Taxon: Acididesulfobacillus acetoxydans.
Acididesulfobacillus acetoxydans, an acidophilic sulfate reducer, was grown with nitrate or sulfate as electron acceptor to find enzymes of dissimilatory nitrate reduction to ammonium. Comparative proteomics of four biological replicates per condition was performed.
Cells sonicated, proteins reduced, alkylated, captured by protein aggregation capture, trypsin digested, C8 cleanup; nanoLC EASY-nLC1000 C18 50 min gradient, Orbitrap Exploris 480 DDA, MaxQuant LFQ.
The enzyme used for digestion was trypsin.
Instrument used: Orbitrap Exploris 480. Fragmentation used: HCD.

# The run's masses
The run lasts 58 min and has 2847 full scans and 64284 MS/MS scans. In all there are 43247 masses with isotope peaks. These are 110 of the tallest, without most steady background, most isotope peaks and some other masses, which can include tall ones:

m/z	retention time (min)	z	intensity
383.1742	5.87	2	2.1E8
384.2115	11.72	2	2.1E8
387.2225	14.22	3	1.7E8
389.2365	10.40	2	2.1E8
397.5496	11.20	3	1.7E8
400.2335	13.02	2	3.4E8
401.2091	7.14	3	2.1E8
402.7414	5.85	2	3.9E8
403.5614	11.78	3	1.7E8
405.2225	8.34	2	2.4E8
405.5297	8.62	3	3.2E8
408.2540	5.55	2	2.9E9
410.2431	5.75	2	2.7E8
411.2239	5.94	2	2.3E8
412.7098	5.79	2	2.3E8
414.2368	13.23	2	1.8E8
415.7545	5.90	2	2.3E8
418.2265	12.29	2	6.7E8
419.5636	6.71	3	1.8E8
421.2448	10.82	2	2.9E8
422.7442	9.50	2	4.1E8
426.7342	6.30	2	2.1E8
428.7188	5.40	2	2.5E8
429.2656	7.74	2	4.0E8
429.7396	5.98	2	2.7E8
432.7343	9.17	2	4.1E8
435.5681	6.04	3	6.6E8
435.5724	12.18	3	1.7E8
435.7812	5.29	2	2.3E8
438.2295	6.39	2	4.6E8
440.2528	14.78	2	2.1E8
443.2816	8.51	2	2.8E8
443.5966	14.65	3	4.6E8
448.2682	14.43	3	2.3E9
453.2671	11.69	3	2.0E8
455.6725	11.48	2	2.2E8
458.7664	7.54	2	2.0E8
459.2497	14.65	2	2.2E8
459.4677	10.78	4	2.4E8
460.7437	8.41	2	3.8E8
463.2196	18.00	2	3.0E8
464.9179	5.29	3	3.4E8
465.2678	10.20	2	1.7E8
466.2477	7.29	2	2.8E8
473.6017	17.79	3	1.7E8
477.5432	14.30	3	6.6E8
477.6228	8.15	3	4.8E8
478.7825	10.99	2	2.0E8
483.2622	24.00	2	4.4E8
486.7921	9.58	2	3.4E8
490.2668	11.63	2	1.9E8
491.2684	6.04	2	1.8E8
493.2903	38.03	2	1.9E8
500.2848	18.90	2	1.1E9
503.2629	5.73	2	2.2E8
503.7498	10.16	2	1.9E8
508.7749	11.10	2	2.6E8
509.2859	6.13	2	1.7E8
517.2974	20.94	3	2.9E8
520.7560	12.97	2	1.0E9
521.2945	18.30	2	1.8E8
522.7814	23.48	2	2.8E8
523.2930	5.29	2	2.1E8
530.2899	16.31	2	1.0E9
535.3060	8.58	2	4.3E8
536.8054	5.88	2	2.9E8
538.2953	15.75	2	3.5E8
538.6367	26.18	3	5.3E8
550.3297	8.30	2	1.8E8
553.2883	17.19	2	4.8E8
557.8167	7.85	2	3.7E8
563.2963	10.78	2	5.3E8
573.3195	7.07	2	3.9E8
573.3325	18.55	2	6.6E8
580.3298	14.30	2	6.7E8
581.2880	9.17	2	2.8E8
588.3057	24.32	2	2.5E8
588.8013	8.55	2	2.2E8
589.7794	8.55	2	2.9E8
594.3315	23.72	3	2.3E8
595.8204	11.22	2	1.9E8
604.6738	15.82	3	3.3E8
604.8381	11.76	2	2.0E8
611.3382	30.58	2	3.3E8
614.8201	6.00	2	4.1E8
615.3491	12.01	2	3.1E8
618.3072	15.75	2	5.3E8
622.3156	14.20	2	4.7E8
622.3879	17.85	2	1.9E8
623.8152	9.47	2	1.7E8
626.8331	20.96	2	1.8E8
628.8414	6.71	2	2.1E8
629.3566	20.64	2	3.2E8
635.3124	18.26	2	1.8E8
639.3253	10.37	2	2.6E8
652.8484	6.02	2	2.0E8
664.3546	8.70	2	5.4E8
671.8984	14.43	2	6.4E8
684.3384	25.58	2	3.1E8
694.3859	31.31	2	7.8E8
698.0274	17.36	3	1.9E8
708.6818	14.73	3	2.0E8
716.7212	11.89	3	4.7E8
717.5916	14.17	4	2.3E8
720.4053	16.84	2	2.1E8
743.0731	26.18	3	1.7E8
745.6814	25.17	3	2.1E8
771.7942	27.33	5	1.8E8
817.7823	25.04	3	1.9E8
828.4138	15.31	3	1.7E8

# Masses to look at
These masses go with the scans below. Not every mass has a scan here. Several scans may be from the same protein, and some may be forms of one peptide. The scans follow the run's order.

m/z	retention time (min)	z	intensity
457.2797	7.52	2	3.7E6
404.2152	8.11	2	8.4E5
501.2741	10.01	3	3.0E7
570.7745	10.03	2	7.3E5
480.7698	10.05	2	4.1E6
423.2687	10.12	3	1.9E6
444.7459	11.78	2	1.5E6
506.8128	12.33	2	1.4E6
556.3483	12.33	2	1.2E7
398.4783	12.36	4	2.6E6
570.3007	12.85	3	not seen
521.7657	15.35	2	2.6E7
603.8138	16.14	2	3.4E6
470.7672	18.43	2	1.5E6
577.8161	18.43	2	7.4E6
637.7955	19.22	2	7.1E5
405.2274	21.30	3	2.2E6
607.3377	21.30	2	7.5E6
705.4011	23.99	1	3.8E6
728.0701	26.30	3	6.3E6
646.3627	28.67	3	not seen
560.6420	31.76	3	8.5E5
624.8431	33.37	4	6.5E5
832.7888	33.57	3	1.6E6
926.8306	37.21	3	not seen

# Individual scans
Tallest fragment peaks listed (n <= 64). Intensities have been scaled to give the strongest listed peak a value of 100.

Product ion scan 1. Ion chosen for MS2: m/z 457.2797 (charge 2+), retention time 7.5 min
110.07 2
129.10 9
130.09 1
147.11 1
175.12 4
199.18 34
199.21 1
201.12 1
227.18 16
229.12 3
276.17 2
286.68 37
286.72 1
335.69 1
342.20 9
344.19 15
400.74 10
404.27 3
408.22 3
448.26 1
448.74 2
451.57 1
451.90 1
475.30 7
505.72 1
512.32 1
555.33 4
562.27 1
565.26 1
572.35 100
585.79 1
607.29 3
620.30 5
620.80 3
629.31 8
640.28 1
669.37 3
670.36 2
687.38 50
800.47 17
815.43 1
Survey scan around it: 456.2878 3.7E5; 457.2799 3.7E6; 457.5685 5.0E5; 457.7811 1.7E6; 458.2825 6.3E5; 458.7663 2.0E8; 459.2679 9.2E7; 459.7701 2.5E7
Top candidate: ILDPAKTR
Match confidence: 99%
Peak identities:
- 572.35: y5
- 687.38: y6
- 286.68: y5++
- 199.18: a2
- 800.47: y7
- 227.18: b2
- 344.19: y6++
- 400.74: y7++
- 342.20: b3
- 475.30: y4
- 175.12: y1
- 555.33: y5-NH3
- 404.27: y3
- 669.37: y6-H2O
- 229.12: internal-LD
- 276.17: y2
- 670.36: y6-NH3
- 201.12: internal-LD-CO
- 335.69: y6-NH3++

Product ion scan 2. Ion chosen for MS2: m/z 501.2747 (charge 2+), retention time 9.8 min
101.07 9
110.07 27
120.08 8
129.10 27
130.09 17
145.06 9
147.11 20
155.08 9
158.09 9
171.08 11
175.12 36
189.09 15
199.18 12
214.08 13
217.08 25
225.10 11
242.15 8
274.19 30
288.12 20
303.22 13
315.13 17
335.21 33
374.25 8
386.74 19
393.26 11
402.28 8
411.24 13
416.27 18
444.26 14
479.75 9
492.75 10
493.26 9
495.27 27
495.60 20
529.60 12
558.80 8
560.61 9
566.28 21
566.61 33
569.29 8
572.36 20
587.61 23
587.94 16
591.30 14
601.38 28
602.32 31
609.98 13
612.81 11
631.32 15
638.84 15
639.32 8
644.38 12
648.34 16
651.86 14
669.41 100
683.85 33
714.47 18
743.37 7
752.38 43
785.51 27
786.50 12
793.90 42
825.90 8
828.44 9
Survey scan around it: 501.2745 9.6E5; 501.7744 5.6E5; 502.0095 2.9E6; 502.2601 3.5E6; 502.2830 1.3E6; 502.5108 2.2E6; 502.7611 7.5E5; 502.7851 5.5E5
Top candidate: SGSTPGVIAGR
Match confidence: 99%
Peak identities:
- 669.41: y7
- 175.12: y1
- 335.21: y7++
- 572.36: y6
- 416.27: y4
- 315.13: b4-H2O
- 214.08: b3-H2O
- 158.09: y1-NH3
- 145.06: b2
- 242.15: internal-IAG

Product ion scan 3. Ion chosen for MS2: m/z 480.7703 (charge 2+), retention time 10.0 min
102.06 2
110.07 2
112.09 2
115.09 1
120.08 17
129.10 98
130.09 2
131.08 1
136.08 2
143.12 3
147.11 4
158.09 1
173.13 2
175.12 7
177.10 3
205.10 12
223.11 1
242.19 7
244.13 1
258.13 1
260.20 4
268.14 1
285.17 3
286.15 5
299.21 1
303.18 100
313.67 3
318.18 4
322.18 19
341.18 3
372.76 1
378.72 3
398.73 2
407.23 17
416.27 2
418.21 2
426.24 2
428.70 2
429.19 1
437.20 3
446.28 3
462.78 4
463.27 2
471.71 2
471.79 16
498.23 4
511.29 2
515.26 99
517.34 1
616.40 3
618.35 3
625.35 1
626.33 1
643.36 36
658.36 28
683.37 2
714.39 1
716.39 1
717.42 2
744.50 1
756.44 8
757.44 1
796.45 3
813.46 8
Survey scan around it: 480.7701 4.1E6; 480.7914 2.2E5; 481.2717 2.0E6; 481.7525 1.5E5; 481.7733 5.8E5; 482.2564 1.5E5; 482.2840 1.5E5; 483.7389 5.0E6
Top candidate: FGIKPDQR
Match confidence: 99%
Peak identities:
- 303.18: y2
- 515.26: y4
- 643.36: y5
- 658.36: b6
- 322.18: y5++
- 407.23: y7++
- 120.08: Imm-F
- 205.10: b2
- 813.46: y7
- 756.44: y6
- 242.19: internal-IK
- 175.12: y1
- 286.15: y2-NH3
- 498.23: y4-NH3
- 318.18: b3
- 378.72: y6++
- 313.67: y5-NH3++
- 177.10: a2
- 341.18: internal-KPD
- 446.28: b4
- 285.17: y2-H2O
- 418.21: y3
- 112.09: Imm-R-NH3
- 626.33: y5-NH3
- 625.35: y5-H2O
- 258.13: y4++
- 299.21: internal-GIK
- 158.09: y1-NH3

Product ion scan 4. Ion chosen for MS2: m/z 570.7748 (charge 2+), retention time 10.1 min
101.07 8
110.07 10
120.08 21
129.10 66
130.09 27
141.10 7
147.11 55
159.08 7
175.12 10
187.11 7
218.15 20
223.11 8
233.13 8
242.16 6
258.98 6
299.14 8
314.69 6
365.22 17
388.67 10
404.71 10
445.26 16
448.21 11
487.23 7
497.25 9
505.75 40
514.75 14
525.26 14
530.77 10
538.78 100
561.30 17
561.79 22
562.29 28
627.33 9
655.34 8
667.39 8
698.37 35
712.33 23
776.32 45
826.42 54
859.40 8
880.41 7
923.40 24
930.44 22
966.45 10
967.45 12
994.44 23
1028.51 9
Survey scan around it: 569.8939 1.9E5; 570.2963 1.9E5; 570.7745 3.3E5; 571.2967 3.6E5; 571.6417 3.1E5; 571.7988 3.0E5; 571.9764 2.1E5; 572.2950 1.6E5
Top candidate: M[+15.9949]LERDDFAK
Match confidence: 99%
Peak identities:
- 538.78: p-CH4SO++
- 129.10: y1-H2O
- 147.11: y1
- 776.32: b6
- 130.09: y1-NH3
- 923.40: b7
- 994.44: b8
- 712.33: b6-CH4SO
- 930.44: b8-CH4SO
- 120.08: Imm-F
- 218.15: y2
- 365.22: y3
- 388.67: b6++
- 497.25: y8++
- 233.13: a2
- 859.40: b7-CH4SO
- 880.41: y7

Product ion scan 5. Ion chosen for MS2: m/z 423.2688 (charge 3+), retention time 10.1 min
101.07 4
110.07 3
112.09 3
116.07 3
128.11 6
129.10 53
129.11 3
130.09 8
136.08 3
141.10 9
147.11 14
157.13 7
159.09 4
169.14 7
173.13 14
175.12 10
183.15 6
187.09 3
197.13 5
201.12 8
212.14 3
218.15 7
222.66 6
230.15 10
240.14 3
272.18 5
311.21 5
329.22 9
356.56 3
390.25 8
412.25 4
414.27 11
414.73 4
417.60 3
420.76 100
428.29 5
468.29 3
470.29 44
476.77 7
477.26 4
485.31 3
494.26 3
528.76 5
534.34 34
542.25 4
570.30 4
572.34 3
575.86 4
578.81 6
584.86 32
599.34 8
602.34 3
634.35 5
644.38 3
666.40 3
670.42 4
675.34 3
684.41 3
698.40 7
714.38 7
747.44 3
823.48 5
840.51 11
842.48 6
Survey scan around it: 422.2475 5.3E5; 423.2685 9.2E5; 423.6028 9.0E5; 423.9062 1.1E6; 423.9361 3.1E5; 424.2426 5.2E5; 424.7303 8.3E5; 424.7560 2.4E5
Top candidate: VTKVPVAEIRR
Match confidence: 99%
Peak identities:
- 420.76: y7++
- 470.29: y8++
- 534.34: y9++
- 584.86: y10++
- 173.13: a2
- 840.51: y7
- 175.12: y1
- 230.15: internal-TK
- 329.22: b3
- 390.25: y10+++
- 201.12: b2
- 169.14: internal-VP-CO
- 222.66: y3++
- 428.29: b4
- 197.13: internal-VP
- 823.48: y7-NH3
- 311.21: b3-H2O
- 412.25: y7-NH3++
- 575.86: y10-H2O++
- 356.56: y9+++
- 129.11: Imm-R
- 644.38: y5
- 417.60: p-NH3+++
- 212.14: internal-TK-H2O
- 666.40: internal-PVAEIR
- 112.09: Imm-R-NH3

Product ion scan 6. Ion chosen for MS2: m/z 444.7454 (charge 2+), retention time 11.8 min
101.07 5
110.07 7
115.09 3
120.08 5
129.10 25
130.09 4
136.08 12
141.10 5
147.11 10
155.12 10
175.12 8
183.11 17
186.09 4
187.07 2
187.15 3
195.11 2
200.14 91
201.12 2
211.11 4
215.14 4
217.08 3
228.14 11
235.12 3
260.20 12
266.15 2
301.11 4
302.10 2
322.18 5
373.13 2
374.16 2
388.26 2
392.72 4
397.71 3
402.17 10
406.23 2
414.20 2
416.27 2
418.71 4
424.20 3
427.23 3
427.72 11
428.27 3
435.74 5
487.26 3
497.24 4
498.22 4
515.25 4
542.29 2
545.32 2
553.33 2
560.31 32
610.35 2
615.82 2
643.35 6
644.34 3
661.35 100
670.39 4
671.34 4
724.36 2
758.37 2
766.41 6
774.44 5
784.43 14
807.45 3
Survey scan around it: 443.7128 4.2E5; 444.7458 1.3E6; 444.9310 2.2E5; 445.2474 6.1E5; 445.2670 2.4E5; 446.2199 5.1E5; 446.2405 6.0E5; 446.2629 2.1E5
Top candidate: NLTDGQLK
Match confidence: 99%
Peak identities:
- 661.35: y6
- 200.14: a2
- 560.31: y5
- 129.10: y1-H2O
- 260.20: y2
- 228.14: b2
- 402.17: internal-TDGQ
- 147.11: y1
- 643.35: y6-H2O
- 435.74: p-H2O++
- 322.18: y6-H2O++
- 774.44: y7
- 101.07: Imm-Q
- 130.09: y1-NH3
- 215.14: internal-LT
- 301.11: internal-DGQ
- 186.09: internal-GQ
- 211.11: b2-NH3
- 217.08: internal-TD
- 187.15: internal-LT-CO
- 724.36: b7-H2O
- 414.20: internal-DGQL
- 388.26: y3

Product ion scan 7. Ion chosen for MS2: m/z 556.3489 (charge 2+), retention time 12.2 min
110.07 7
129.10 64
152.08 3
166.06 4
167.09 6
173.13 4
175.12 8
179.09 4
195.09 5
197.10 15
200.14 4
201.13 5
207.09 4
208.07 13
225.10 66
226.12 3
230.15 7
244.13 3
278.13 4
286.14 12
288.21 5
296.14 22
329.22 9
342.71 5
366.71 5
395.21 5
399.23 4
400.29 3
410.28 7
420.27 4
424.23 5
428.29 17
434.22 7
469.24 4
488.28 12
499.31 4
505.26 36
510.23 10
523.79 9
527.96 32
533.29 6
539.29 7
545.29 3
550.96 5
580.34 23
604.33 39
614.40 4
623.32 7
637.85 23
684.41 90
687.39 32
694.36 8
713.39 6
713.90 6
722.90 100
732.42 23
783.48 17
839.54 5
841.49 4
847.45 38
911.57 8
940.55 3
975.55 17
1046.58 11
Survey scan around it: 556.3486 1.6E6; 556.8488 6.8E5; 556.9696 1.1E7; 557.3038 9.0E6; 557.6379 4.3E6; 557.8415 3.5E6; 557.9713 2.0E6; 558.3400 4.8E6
Compared with scan 5, this peptide measures about 156.10 Da lighter. The peaks in common include scan 5's b2, b3, b4 and y1. Shifted by that mass, divided by the ion's charge: scan 5's y5 to 488.28 (y4 here), y7 to 684.41 (y6 here), y7++ to 342.71 (y6++ here).
Top candidate: VTKVPVAEIR
Match confidence: 99%
Peak identities:
- 684.41: y6
- 428.29: b4
- 783.48: y7
- 488.28: y4
- 329.22: b3
- 175.12: y1
- 911.57: y8
- 410.28: b4-H2O
- 201.13: b2
- 288.21: y2
- 342.71: y6++
- 173.13: a2
- 400.29: a4
Likely co-fragmented peptide: SHAVDLAKDKVAMQR, charge 3, m/z 556.97; its peaks: b2 225.10, b3 296.14, b4 395.21, y3 434.22, y4 505.26, b5 510.23, y5 604.33, b6 623.32, b7 694.36, y6 732.42, y7 847.45, y8 975.55, y9 1046.58

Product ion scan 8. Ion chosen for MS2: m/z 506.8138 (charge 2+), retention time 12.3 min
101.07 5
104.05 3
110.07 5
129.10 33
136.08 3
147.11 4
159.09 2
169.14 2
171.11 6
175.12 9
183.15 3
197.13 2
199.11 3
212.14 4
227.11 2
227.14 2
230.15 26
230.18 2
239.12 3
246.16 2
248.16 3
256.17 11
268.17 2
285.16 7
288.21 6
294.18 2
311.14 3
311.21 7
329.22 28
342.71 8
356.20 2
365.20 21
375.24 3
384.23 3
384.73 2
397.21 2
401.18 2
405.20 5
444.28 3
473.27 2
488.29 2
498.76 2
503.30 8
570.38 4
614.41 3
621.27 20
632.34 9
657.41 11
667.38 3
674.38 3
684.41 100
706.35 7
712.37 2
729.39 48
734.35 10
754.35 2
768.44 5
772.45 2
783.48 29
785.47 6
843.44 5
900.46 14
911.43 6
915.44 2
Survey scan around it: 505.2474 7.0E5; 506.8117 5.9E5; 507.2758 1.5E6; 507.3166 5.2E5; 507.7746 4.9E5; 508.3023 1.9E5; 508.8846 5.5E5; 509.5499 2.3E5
Relative to scan 7, this peptide measures about 99.07 Da lighter. The two peak together, so the shorter may have broken off the longer in the ion source. The peaks in common include scan 7's y1, y2, y4, y6, y6++ and y7. Shifted by that mass: that scan's b3 to 230.15 (b2 here), b4 to 329.22 (b3 here).
Top candidate: TKVPVAEIR
Match confidence: 99%
Peak identities:
- 684.41: y6
- 783.48: y7
- 329.22: b3
- 230.15: b2
- 175.12: y1
- 342.71: y6++
- 311.21: b3-H2O
- 171.11: internal-VA
- 288.21: y2
- 212.14: b2-H2O
- 667.38: y6-NH3
- 294.18: y5++
- 397.21: internal-PVAE
- 197.13: internal-VP
- 169.14: internal-VP-CO
- 488.29: y4

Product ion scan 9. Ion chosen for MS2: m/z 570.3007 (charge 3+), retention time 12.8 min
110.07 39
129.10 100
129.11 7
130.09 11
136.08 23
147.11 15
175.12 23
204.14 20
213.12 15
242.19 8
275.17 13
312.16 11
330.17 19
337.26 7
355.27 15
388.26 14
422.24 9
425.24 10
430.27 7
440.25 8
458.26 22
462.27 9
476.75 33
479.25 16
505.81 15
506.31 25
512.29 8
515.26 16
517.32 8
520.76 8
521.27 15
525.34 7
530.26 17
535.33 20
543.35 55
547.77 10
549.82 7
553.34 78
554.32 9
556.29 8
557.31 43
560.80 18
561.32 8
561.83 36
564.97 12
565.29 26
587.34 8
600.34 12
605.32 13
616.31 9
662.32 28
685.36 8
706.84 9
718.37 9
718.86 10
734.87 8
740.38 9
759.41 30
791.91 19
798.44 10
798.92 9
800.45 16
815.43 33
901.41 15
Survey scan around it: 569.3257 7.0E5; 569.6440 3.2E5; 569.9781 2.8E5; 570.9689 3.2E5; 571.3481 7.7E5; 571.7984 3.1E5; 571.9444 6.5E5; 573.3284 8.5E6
Top candidate: not identified

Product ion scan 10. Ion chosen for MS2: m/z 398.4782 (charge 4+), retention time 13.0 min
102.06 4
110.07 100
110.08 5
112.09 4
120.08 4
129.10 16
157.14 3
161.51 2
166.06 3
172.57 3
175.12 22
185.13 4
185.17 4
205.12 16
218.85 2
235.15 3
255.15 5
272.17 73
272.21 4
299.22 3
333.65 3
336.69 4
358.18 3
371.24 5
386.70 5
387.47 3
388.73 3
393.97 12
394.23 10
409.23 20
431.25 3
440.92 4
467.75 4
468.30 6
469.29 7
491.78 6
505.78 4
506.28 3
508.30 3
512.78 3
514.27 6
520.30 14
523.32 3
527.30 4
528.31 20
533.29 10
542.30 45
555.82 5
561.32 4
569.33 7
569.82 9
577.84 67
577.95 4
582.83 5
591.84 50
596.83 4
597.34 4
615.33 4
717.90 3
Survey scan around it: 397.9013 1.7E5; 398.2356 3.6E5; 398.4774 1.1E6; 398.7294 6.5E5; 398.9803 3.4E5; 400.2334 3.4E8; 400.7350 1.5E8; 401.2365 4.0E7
Top candidate: RLEAGLREGTVHPR
Match confidence: 99%
Peak identities:
- 110.07: Imm-H
- 272.17: y2
- 591.84: b11++
- 542.30: b10++
- 175.12: y1
- 409.23: y3
- 205.12: y3++
- 393.97: p-H2O++++
- 394.23: p-NH3++++
- 533.29: b10-H2O++
- 491.78: b9++
- 371.24: a3
- 255.15: y2-NH3
- 582.83: b11-H2O++
- 112.09: Imm-R-NH3
- 102.06: Imm-E
- 596.83: y11++
- 467.75: y8-NH3++
- 527.30: b5
- 717.90: y13++
- 508.30: y4

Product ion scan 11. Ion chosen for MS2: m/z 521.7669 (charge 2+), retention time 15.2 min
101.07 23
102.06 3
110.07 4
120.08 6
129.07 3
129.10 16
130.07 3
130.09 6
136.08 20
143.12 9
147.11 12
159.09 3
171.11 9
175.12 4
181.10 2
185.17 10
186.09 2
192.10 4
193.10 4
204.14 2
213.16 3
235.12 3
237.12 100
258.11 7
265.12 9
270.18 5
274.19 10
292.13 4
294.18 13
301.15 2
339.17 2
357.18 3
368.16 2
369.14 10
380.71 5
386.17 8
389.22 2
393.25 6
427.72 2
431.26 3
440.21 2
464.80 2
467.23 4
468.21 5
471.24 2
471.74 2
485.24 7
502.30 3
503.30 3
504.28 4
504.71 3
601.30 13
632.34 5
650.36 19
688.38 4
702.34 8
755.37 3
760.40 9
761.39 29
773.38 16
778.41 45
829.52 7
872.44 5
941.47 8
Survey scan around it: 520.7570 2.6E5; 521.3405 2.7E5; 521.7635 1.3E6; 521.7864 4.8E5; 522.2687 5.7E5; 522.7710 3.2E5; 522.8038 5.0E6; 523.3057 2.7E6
Top candidate: TYQEQVFK
Match confidence: 99%
Peak identities:
- 237.12: a2
- 778.41: y6
- 761.39: y6-NH3
- 101.07: Imm-Q
- 136.08: Imm-Y
- 650.36: y5
- 129.10: y1-H2O
- 294.18: y2
- 147.11: y1
- 760.40: y6-H2O
- 265.12: b2
- 941.47: y7
- 386.17: internal-QEQ
- 258.11: internal-QE
- 485.24: internal-QEQV
- 393.25: y3
- 130.09: y1-NH3
- 120.08: Imm-F
- 380.71: y6-H2O++
- 292.13: internal-YQ
- 357.18: internal-EQV
- 102.06: Imm-E
- 471.74: y7++ isotope
- 471.24: y7++
- 339.17: internal-EQV-H2O
- 368.16: internal-QEQ-H2O
Likely co-fragmented peptide: GLVATPDDVR, charge 2, m/z 521.79; its peaks: b2 171.11, y1 175.12, b3 270.18, y2 274.19, y3 389.22, y5 601.30, y6 702.34, y7 773.38

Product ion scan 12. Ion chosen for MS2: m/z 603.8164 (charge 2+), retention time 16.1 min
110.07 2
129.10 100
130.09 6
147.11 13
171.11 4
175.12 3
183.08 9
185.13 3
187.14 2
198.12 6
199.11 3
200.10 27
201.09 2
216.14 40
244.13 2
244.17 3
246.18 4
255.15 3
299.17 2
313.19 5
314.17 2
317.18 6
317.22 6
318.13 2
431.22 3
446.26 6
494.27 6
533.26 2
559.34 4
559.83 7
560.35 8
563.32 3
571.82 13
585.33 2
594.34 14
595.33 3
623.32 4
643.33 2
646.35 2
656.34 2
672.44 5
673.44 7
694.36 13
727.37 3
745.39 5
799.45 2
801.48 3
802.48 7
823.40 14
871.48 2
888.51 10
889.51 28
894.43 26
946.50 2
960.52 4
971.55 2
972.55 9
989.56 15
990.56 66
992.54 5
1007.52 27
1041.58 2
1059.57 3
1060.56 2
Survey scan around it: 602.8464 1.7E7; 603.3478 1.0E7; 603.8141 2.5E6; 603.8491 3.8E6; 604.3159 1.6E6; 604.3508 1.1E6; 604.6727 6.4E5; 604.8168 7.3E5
Top candidate: AQLAEAEGVYR
Match confidence: 99%
Peak identities:
- 200.10: b2
- 1007.52: y9
- 894.43: y8
- 823.40: y7
- 694.36: y6
- 183.08: b2-NH3
- 494.27: y4
- 313.19: b3
- 623.32: y5
- 175.12: y1
- 314.17: internal-LAE
Likely co-fragmented peptide: SKTSEIIEAVK, charge 2, m/z 602.85; its peaks: y1 147.11, b2 216.14, y2 246.18, y3 317.22, y4 446.26, b5 533.26, y5 559.34, b6 646.35, y6 672.44, y7 801.48, y8 888.51, y9 989.56

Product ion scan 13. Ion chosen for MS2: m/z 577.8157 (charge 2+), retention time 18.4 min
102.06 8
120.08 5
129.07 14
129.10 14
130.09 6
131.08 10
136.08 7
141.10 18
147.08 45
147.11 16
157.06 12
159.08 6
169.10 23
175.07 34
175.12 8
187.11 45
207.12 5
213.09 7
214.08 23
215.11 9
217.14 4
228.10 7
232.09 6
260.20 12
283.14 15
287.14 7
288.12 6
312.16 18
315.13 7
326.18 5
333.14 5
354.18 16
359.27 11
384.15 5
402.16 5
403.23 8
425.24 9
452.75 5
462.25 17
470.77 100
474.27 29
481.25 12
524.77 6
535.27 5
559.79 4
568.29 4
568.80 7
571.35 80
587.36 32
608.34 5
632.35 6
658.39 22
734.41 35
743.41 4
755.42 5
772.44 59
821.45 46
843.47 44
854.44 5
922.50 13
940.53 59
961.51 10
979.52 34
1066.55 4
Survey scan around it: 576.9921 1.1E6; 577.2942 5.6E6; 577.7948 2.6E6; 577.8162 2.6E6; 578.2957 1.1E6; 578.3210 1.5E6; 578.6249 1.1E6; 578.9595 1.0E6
Top candidate: DVPANALAVER
Match confidence: 99%
Peak identities:
- 470.77: y9++
- 772.44: y7
- 940.53: y9
- 187.11: a2
- 843.47: y8
- 587.36: y5
- 474.27: y4
- 169.10: internal-PA
- 658.39: y6
- 141.10: internal-PA-CO
- 312.16: b3
- 462.25: y9-NH3++
- 354.18: internal-PANA
- 283.14: internal-PAN
- 215.11: b2
- 102.06: Imm-E
- 403.23: y3
- 175.12: y1
- 287.14: y2-NH3
- 755.42: y7-NH3
Likely co-fragmented peptide: SSGTSYPDVLK, charge 2, m/z 577.29; its peaks: y1 147.11, b2 175.07, b3 232.09, y2 260.20, b4 333.14, y3 359.27, y5 571.35, y6 734.41, y7 821.45, y8 922.50, y9 979.52, y10 1066.55

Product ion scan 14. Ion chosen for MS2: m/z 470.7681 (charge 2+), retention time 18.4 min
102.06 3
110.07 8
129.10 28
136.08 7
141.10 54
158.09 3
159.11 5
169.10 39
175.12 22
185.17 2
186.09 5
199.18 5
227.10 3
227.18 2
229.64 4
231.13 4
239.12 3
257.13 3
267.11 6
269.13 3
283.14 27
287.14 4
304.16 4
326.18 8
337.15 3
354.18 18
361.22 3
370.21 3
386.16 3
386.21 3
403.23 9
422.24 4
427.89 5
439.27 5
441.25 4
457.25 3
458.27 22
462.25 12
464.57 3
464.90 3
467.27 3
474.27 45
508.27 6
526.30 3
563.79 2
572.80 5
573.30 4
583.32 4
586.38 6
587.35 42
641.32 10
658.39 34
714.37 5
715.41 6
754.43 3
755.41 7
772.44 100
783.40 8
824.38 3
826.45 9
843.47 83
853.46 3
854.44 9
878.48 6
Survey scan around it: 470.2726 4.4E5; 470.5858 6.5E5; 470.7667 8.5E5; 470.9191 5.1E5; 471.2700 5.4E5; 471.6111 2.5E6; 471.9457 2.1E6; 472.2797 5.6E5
Against scan 13, this peptide measures about 214.10 Da lighter. The two peak together, so the shorter may have broken off the longer in the ion source. Shared peaks include scan 13's y1, y3, y4, y5, y6, y7 and y8.
Top candidate: PANALAVER
Match confidence: 99%
Peak identities:
- 772.44: y7
- 843.47: y8
- 141.10: a2
- 474.27: y4
- 587.35: y5
- 169.10: b2
- 658.39: y6
- 283.14: b3
- 175.12: y1
- 354.18: b4
- 462.25: p-NH3++
- 403.23: y3
- 826.45: y8-NH3
- 326.18: a4
- 755.41: y7-NH3
- 439.27: a5
- 186.09: internal-AN
- 304.16: y2
- 287.14: y2-NH3
- 422.24: y8++
- 158.09: y1-NH3
- 102.06: Imm-E
- 257.13: internal-ANA
- 467.27: b5
- 370.21: internal-ANAL
- 337.15: b4-NH3

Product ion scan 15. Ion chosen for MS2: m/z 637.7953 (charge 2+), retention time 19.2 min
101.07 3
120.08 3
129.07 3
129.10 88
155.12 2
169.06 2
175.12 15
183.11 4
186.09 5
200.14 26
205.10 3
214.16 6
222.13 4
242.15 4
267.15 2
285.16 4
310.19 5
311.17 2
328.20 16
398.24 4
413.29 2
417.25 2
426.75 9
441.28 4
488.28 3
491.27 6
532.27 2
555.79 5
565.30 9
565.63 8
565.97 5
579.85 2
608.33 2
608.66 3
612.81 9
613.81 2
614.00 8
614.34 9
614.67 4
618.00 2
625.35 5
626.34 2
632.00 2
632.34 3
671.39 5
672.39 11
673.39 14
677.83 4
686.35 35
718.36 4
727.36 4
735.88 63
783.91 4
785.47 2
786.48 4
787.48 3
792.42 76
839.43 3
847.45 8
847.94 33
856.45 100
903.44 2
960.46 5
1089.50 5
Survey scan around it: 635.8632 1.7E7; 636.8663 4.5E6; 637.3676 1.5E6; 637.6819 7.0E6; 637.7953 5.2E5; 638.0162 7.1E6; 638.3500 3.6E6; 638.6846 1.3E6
Top candidate: GQEGGQWDLER
Match confidence: 90%
Peak identities:
- 175.12: y1
- 186.09: b2
- 960.46: y8
- 1089.50: y9
- 718.36: y5
- 101.07: Imm-Q
- 903.44: y7
- 417.25: y3
- 169.06: b2-NH3
- 532.27: y4

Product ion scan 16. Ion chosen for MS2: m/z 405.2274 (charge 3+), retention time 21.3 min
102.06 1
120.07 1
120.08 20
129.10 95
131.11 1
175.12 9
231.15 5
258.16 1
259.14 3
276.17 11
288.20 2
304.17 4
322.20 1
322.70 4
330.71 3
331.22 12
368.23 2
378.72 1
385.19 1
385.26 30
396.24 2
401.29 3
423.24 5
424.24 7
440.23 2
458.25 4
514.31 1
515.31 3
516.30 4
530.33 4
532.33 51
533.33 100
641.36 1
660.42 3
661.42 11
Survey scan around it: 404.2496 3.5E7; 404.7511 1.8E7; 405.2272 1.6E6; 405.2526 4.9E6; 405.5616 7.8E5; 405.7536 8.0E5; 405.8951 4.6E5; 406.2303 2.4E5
Top candidate: KPMTPEELLR
Match confidence: 90%
Peak identities:
- 175.12: y1
- 458.25: b4
- 530.33: y4
- 401.29: y3
- 288.20: y2
- 440.23: b4-H2O
- 102.06: Imm-E
- 641.36: y5-H2O
- 378.72: y6++

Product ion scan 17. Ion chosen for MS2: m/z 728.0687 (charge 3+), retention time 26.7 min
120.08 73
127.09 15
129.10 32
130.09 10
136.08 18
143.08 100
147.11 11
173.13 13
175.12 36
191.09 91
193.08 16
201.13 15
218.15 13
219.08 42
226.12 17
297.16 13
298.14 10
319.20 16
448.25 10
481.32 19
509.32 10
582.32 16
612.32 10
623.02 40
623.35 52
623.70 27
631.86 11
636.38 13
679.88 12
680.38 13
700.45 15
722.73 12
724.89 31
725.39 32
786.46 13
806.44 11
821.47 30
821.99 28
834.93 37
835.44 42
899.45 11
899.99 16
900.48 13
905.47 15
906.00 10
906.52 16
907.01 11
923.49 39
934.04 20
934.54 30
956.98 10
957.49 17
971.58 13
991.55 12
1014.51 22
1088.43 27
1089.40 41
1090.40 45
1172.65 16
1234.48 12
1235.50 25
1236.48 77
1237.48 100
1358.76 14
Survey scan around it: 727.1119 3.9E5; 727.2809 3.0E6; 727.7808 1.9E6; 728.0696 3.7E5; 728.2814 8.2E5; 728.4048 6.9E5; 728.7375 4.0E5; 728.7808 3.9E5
Top candidate: VTDPQAIVSVNSGDVLQVGKR
Match confidence: 90%
Peak identities:
- 175.12: y1
- 725.39: b7
- 821.47: y16++
- 934.54: y18++ isotope
- 934.04: y18++
- 1172.65: y11
- 201.13: b2
- 700.45: y6
- 1358.76: y13
- 680.38: y13++ isotope
- 173.13: a2
- 636.38: y12++
- 971.58: y9
- 679.88: y13++
- 991.55: y19++
- 806.44: b8-H2O
- 298.14: b3-H2O

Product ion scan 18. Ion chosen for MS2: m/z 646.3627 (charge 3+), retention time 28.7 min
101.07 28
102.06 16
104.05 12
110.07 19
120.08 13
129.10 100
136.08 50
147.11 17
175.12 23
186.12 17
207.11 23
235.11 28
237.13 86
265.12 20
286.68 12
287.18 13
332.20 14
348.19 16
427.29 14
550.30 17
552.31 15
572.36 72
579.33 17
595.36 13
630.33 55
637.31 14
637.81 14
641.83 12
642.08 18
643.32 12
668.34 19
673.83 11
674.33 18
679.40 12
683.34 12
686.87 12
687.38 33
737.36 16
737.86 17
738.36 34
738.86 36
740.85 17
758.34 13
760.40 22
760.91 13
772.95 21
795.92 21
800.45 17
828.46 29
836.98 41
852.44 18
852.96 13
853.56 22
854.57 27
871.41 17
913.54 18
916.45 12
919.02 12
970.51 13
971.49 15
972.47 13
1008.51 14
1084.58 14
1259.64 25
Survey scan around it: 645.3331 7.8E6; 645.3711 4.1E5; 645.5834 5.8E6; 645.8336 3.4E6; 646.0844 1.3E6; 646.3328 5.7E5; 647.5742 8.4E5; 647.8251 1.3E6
Against scan 1, this peptide measures about 1023.52 Da heavier. Recurring here: that scan's y1, y5, y5++, y6 and y7.
Top candidate: TYQEQVFKILDPAKTR
Match confidence: 90%
Peak identities:
- 237.13: a2
- 572.36: y5
- 136.08: Imm-Y
- 836.98: y14++
- 687.38: y6
- 828.46: y14-NH3++
- 101.07: Imm-Q
- 175.12: y1
- 772.95: y13++
- 265.12: b2
- 913.54: y8
- 800.45: y7
- 102.06: Imm-E
- 120.08: Imm-F
- 286.68: y5++

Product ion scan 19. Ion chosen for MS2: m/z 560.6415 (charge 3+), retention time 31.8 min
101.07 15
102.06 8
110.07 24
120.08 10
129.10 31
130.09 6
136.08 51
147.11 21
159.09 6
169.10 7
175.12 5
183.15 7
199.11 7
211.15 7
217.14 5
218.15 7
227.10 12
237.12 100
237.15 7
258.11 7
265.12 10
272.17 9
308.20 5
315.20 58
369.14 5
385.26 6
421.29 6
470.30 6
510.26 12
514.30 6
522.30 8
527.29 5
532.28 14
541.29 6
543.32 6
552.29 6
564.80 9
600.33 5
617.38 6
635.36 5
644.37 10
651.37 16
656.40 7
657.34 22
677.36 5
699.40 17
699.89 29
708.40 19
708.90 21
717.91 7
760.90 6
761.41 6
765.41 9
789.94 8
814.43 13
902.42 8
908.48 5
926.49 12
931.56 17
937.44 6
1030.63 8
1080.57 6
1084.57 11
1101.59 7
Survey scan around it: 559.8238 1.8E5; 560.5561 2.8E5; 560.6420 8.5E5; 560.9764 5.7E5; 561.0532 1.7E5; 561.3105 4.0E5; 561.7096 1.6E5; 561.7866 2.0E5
Relative to scan 18, the neutral mass is about 257.16 Da lighter. Recurring here: scan 18's b2. Shifted by that mass, divided by the ion's charge: that scan's y13++ to 644.37 (y11++ here), y14++ to 708.40 (y12++ here).
Top candidate: TYQEQVFKILDPAK
Match confidence: 99%
Peak identities:
- 237.12: a2
- 315.20: y3
- 136.08: Imm-Y
- 129.10: y1-H2O
- 699.89: y12-NH3++
- 147.11: y1
- 708.90: y12++ isotope
- 708.40: y12++
- 699.40: y12-H2O++
- 931.56: y8
- 101.07: Imm-Q
- 120.08: Imm-F
- 265.12: b2
- 644.37: y11++
- 789.94: y13++
- 102.06: Imm-E
- 1030.63: y9
- 218.15: y2
- 258.11: internal-QE
- 656.40: y6
- 169.10: internal-PA
- 130.09: y1-NH3
- 543.32: y5
- 470.30: internal-KILD
- 635.36: y11-H2O++

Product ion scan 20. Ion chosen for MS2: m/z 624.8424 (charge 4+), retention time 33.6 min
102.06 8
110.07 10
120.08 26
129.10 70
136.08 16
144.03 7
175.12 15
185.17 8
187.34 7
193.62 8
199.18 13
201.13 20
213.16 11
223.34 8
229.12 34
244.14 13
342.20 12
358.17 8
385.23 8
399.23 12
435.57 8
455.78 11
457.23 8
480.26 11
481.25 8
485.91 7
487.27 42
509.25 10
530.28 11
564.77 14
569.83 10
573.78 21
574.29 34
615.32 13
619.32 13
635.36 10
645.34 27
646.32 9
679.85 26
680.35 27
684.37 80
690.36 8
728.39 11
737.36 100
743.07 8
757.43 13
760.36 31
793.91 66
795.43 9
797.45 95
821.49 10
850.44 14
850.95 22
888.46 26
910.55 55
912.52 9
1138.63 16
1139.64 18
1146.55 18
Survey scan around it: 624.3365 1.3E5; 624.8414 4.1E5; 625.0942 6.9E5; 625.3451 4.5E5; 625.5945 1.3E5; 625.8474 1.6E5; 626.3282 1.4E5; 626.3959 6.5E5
Top candidate: IIRDGEILLDIVEEKDASPSQR
Match confidence: 99%
Peak identities:
- 737.36: y13++
- 797.45: b7
- 684.37: b6
- 793.91: y14++
- 910.55: b8
- 487.27: y4
- 574.29: y5
- 229.12: internal-LD
- 760.36: y7
- 680.35: y12++ isotope
- 645.34: y6
- 679.85: y12++
- 888.46: y8
- 573.78: y10++
- 201.13: internal-LD-CO
- 1146.55: y10
- 1139.64: b10 isotope
- 1138.63: b10
- 175.12: y1
- 850.44: y15++
- 564.77: y10-H2O++
- 244.14: y4++
- 199.18: a2
- 342.20: internal-LLD
- 399.23: b7++
- 213.16: internal-IV
- 455.78: b8++
- 569.83: b10++
- 509.25: y9++
- 102.06: Imm-E
- 457.23: internal-DIVE
- 185.17: internal-IV-CO
- 358.17: internal-VEE

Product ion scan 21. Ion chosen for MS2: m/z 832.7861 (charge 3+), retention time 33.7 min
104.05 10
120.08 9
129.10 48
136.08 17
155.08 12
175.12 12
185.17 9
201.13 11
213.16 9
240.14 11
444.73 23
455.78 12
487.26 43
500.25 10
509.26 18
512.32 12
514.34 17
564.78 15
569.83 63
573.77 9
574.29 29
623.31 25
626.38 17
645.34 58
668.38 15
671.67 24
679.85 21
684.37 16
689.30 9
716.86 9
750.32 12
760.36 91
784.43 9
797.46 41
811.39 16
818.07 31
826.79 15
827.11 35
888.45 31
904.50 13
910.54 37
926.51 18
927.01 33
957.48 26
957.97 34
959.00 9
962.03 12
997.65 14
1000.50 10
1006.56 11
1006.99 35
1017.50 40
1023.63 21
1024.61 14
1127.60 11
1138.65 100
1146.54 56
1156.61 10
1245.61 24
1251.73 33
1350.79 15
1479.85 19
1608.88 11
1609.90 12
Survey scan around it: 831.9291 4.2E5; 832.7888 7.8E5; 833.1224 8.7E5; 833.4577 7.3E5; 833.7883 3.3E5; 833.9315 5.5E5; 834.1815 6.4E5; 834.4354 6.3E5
The same neutral mass as scan 20, in a different charge state and at about the same time. Shared peaks include scan 20's y5, y6, y7, y8, y9++, y10, y10++ and y12++.
Top candidate: IIRDGEILLDIVEEKDASPSQR
Match confidence: 99%
Peak identities:
- 1138.65: b10
- 760.36: y7
- 569.83: b10++
- 645.34: y6
- 1146.54: y10
- 487.26: y4
- 797.46: b7
- 1017.50: y9
- 910.54: b8
- 827.11: p-NH3+++
- 927.01: b16++ isotope
- 1251.73: b11
- 888.45: y8
- 574.29: y5
- 623.31: y11++
- 1245.61: y11
- 444.73: y8++
- 1023.63: b9
- 679.85: y12++
- 1479.85: b13
- 926.51: b16++
- 509.26: y9++
- 626.38: b11++
- 684.37: b6
- 826.79: p-H2O+++
- 564.78: y10-H2O++
- 1350.79: b12
- 455.78: b8++
- 175.12: y1
- 962.03: b17++
- 512.32: b9++
- 1608.88: b14
- 500.25: y9-H2O++
- 185.17: internal-IV-CO
- 573.77: y10++
- 213.16: internal-IV

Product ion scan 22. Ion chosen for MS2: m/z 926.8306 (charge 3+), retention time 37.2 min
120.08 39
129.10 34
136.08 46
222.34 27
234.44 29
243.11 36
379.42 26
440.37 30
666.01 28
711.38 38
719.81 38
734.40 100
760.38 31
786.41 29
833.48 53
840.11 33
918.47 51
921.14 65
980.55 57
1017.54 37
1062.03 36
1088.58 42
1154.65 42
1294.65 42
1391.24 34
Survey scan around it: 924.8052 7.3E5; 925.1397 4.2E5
Top candidate: AFIGSNTNLVAPVTVGEGAFVGAGSTITK
Match confidence: 90%
Peak identities:
- 734.40: y8
- 921.14: p-NH3+++
- 980.55: y10
- 833.48: y9
- 918.47: b9
- 1088.58: b11
- 1294.65: y14
- 120.08: Imm-F
- 1017.54: b10
- 129.10: y1-H2O

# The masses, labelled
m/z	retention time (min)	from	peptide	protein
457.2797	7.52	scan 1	ILDPAKTR	tyrS
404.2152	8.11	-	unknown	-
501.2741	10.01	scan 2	SGSTPGVIAGR	Glycoside hydrolase/deacetylase, beta/alpha-barrel (A0A8S0X0E3)
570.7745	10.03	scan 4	M[+15.9949]LERDDFAK	tyrS
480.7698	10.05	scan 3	FGIKPDQR	Glycoside hydrolase/deacetylase, beta/alpha-barrel (A0A8S0X0E3)
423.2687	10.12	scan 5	VTKVPVAEIRR	tyrS
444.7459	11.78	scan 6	NLTDGQLK	Dipeptidase 2 (A0A8S0W4K6)
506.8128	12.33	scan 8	TKVPVAEIR	tyrS
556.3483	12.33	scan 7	VTKVPVAEIR	tyrS
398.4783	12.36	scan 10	RLEAGLREGTVHPR	tyrS
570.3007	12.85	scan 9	unknown	-
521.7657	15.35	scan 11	TYQEQVFK	tyrS
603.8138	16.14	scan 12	AQLAEAEGVYR	glmU
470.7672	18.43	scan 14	PANALAVER	glmU
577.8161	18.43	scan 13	DVPANALAVER	glmU
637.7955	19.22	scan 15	GQEGGQWDLER	Dipeptidase 2 (A0A8S0W4K6)
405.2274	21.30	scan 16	KPMTPEELLR	tyrS
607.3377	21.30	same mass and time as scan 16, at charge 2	KPMTPEELLR	tyrS
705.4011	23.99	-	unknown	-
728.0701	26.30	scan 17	VTDPQAIVSVNSGDVLQVGKR	tyrS
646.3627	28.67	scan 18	TYQEQVFKILDPAKTR	tyrS
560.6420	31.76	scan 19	TYQEQVFKILDPAK	tyrS
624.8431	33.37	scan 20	IIRDGEILLDIVEEKDASPSQR	glmU
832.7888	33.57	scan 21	IIRDGEILLDIVEEKDASPSQR	glmU
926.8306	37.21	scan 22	AFIGSNTNLVAPVTVGEGAFVGAGSTITK	glmU

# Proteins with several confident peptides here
- Scans 1, 4, 5, 7, 8, 10, 11, 16, 17, 18 and 19: 11 peptides of Tyrosine--tRNA ligase (tyrS, A0A8S0XV30). These scans cover residues 151-160, 164-179, 207-215, 324-347 and 436-456 of its 463 residues.
- Scans 2 and 3: 2 peptides of Glycoside hydrolase/deacetylase, beta/alpha-barrel (DEACI_0966, A0A8S0X0E3). These scans cover residues 177-187 and 195-202 of its 249 residues.
- Scans 6 and 15: 2 peptides of Dipeptidase 2 (DEACI_0363, A0A8S0W4K6). These scans cover residues 26-36 and 208-215 of its 316 residues.
- Scans 12, 13, 14, 20, 21 and 22: 5 peptides of Bifunctional protein GlmU (glmU, A0A8S0WVV4). These scans cover residues 141-162, 229-239 and 399-438 of its 453 residues.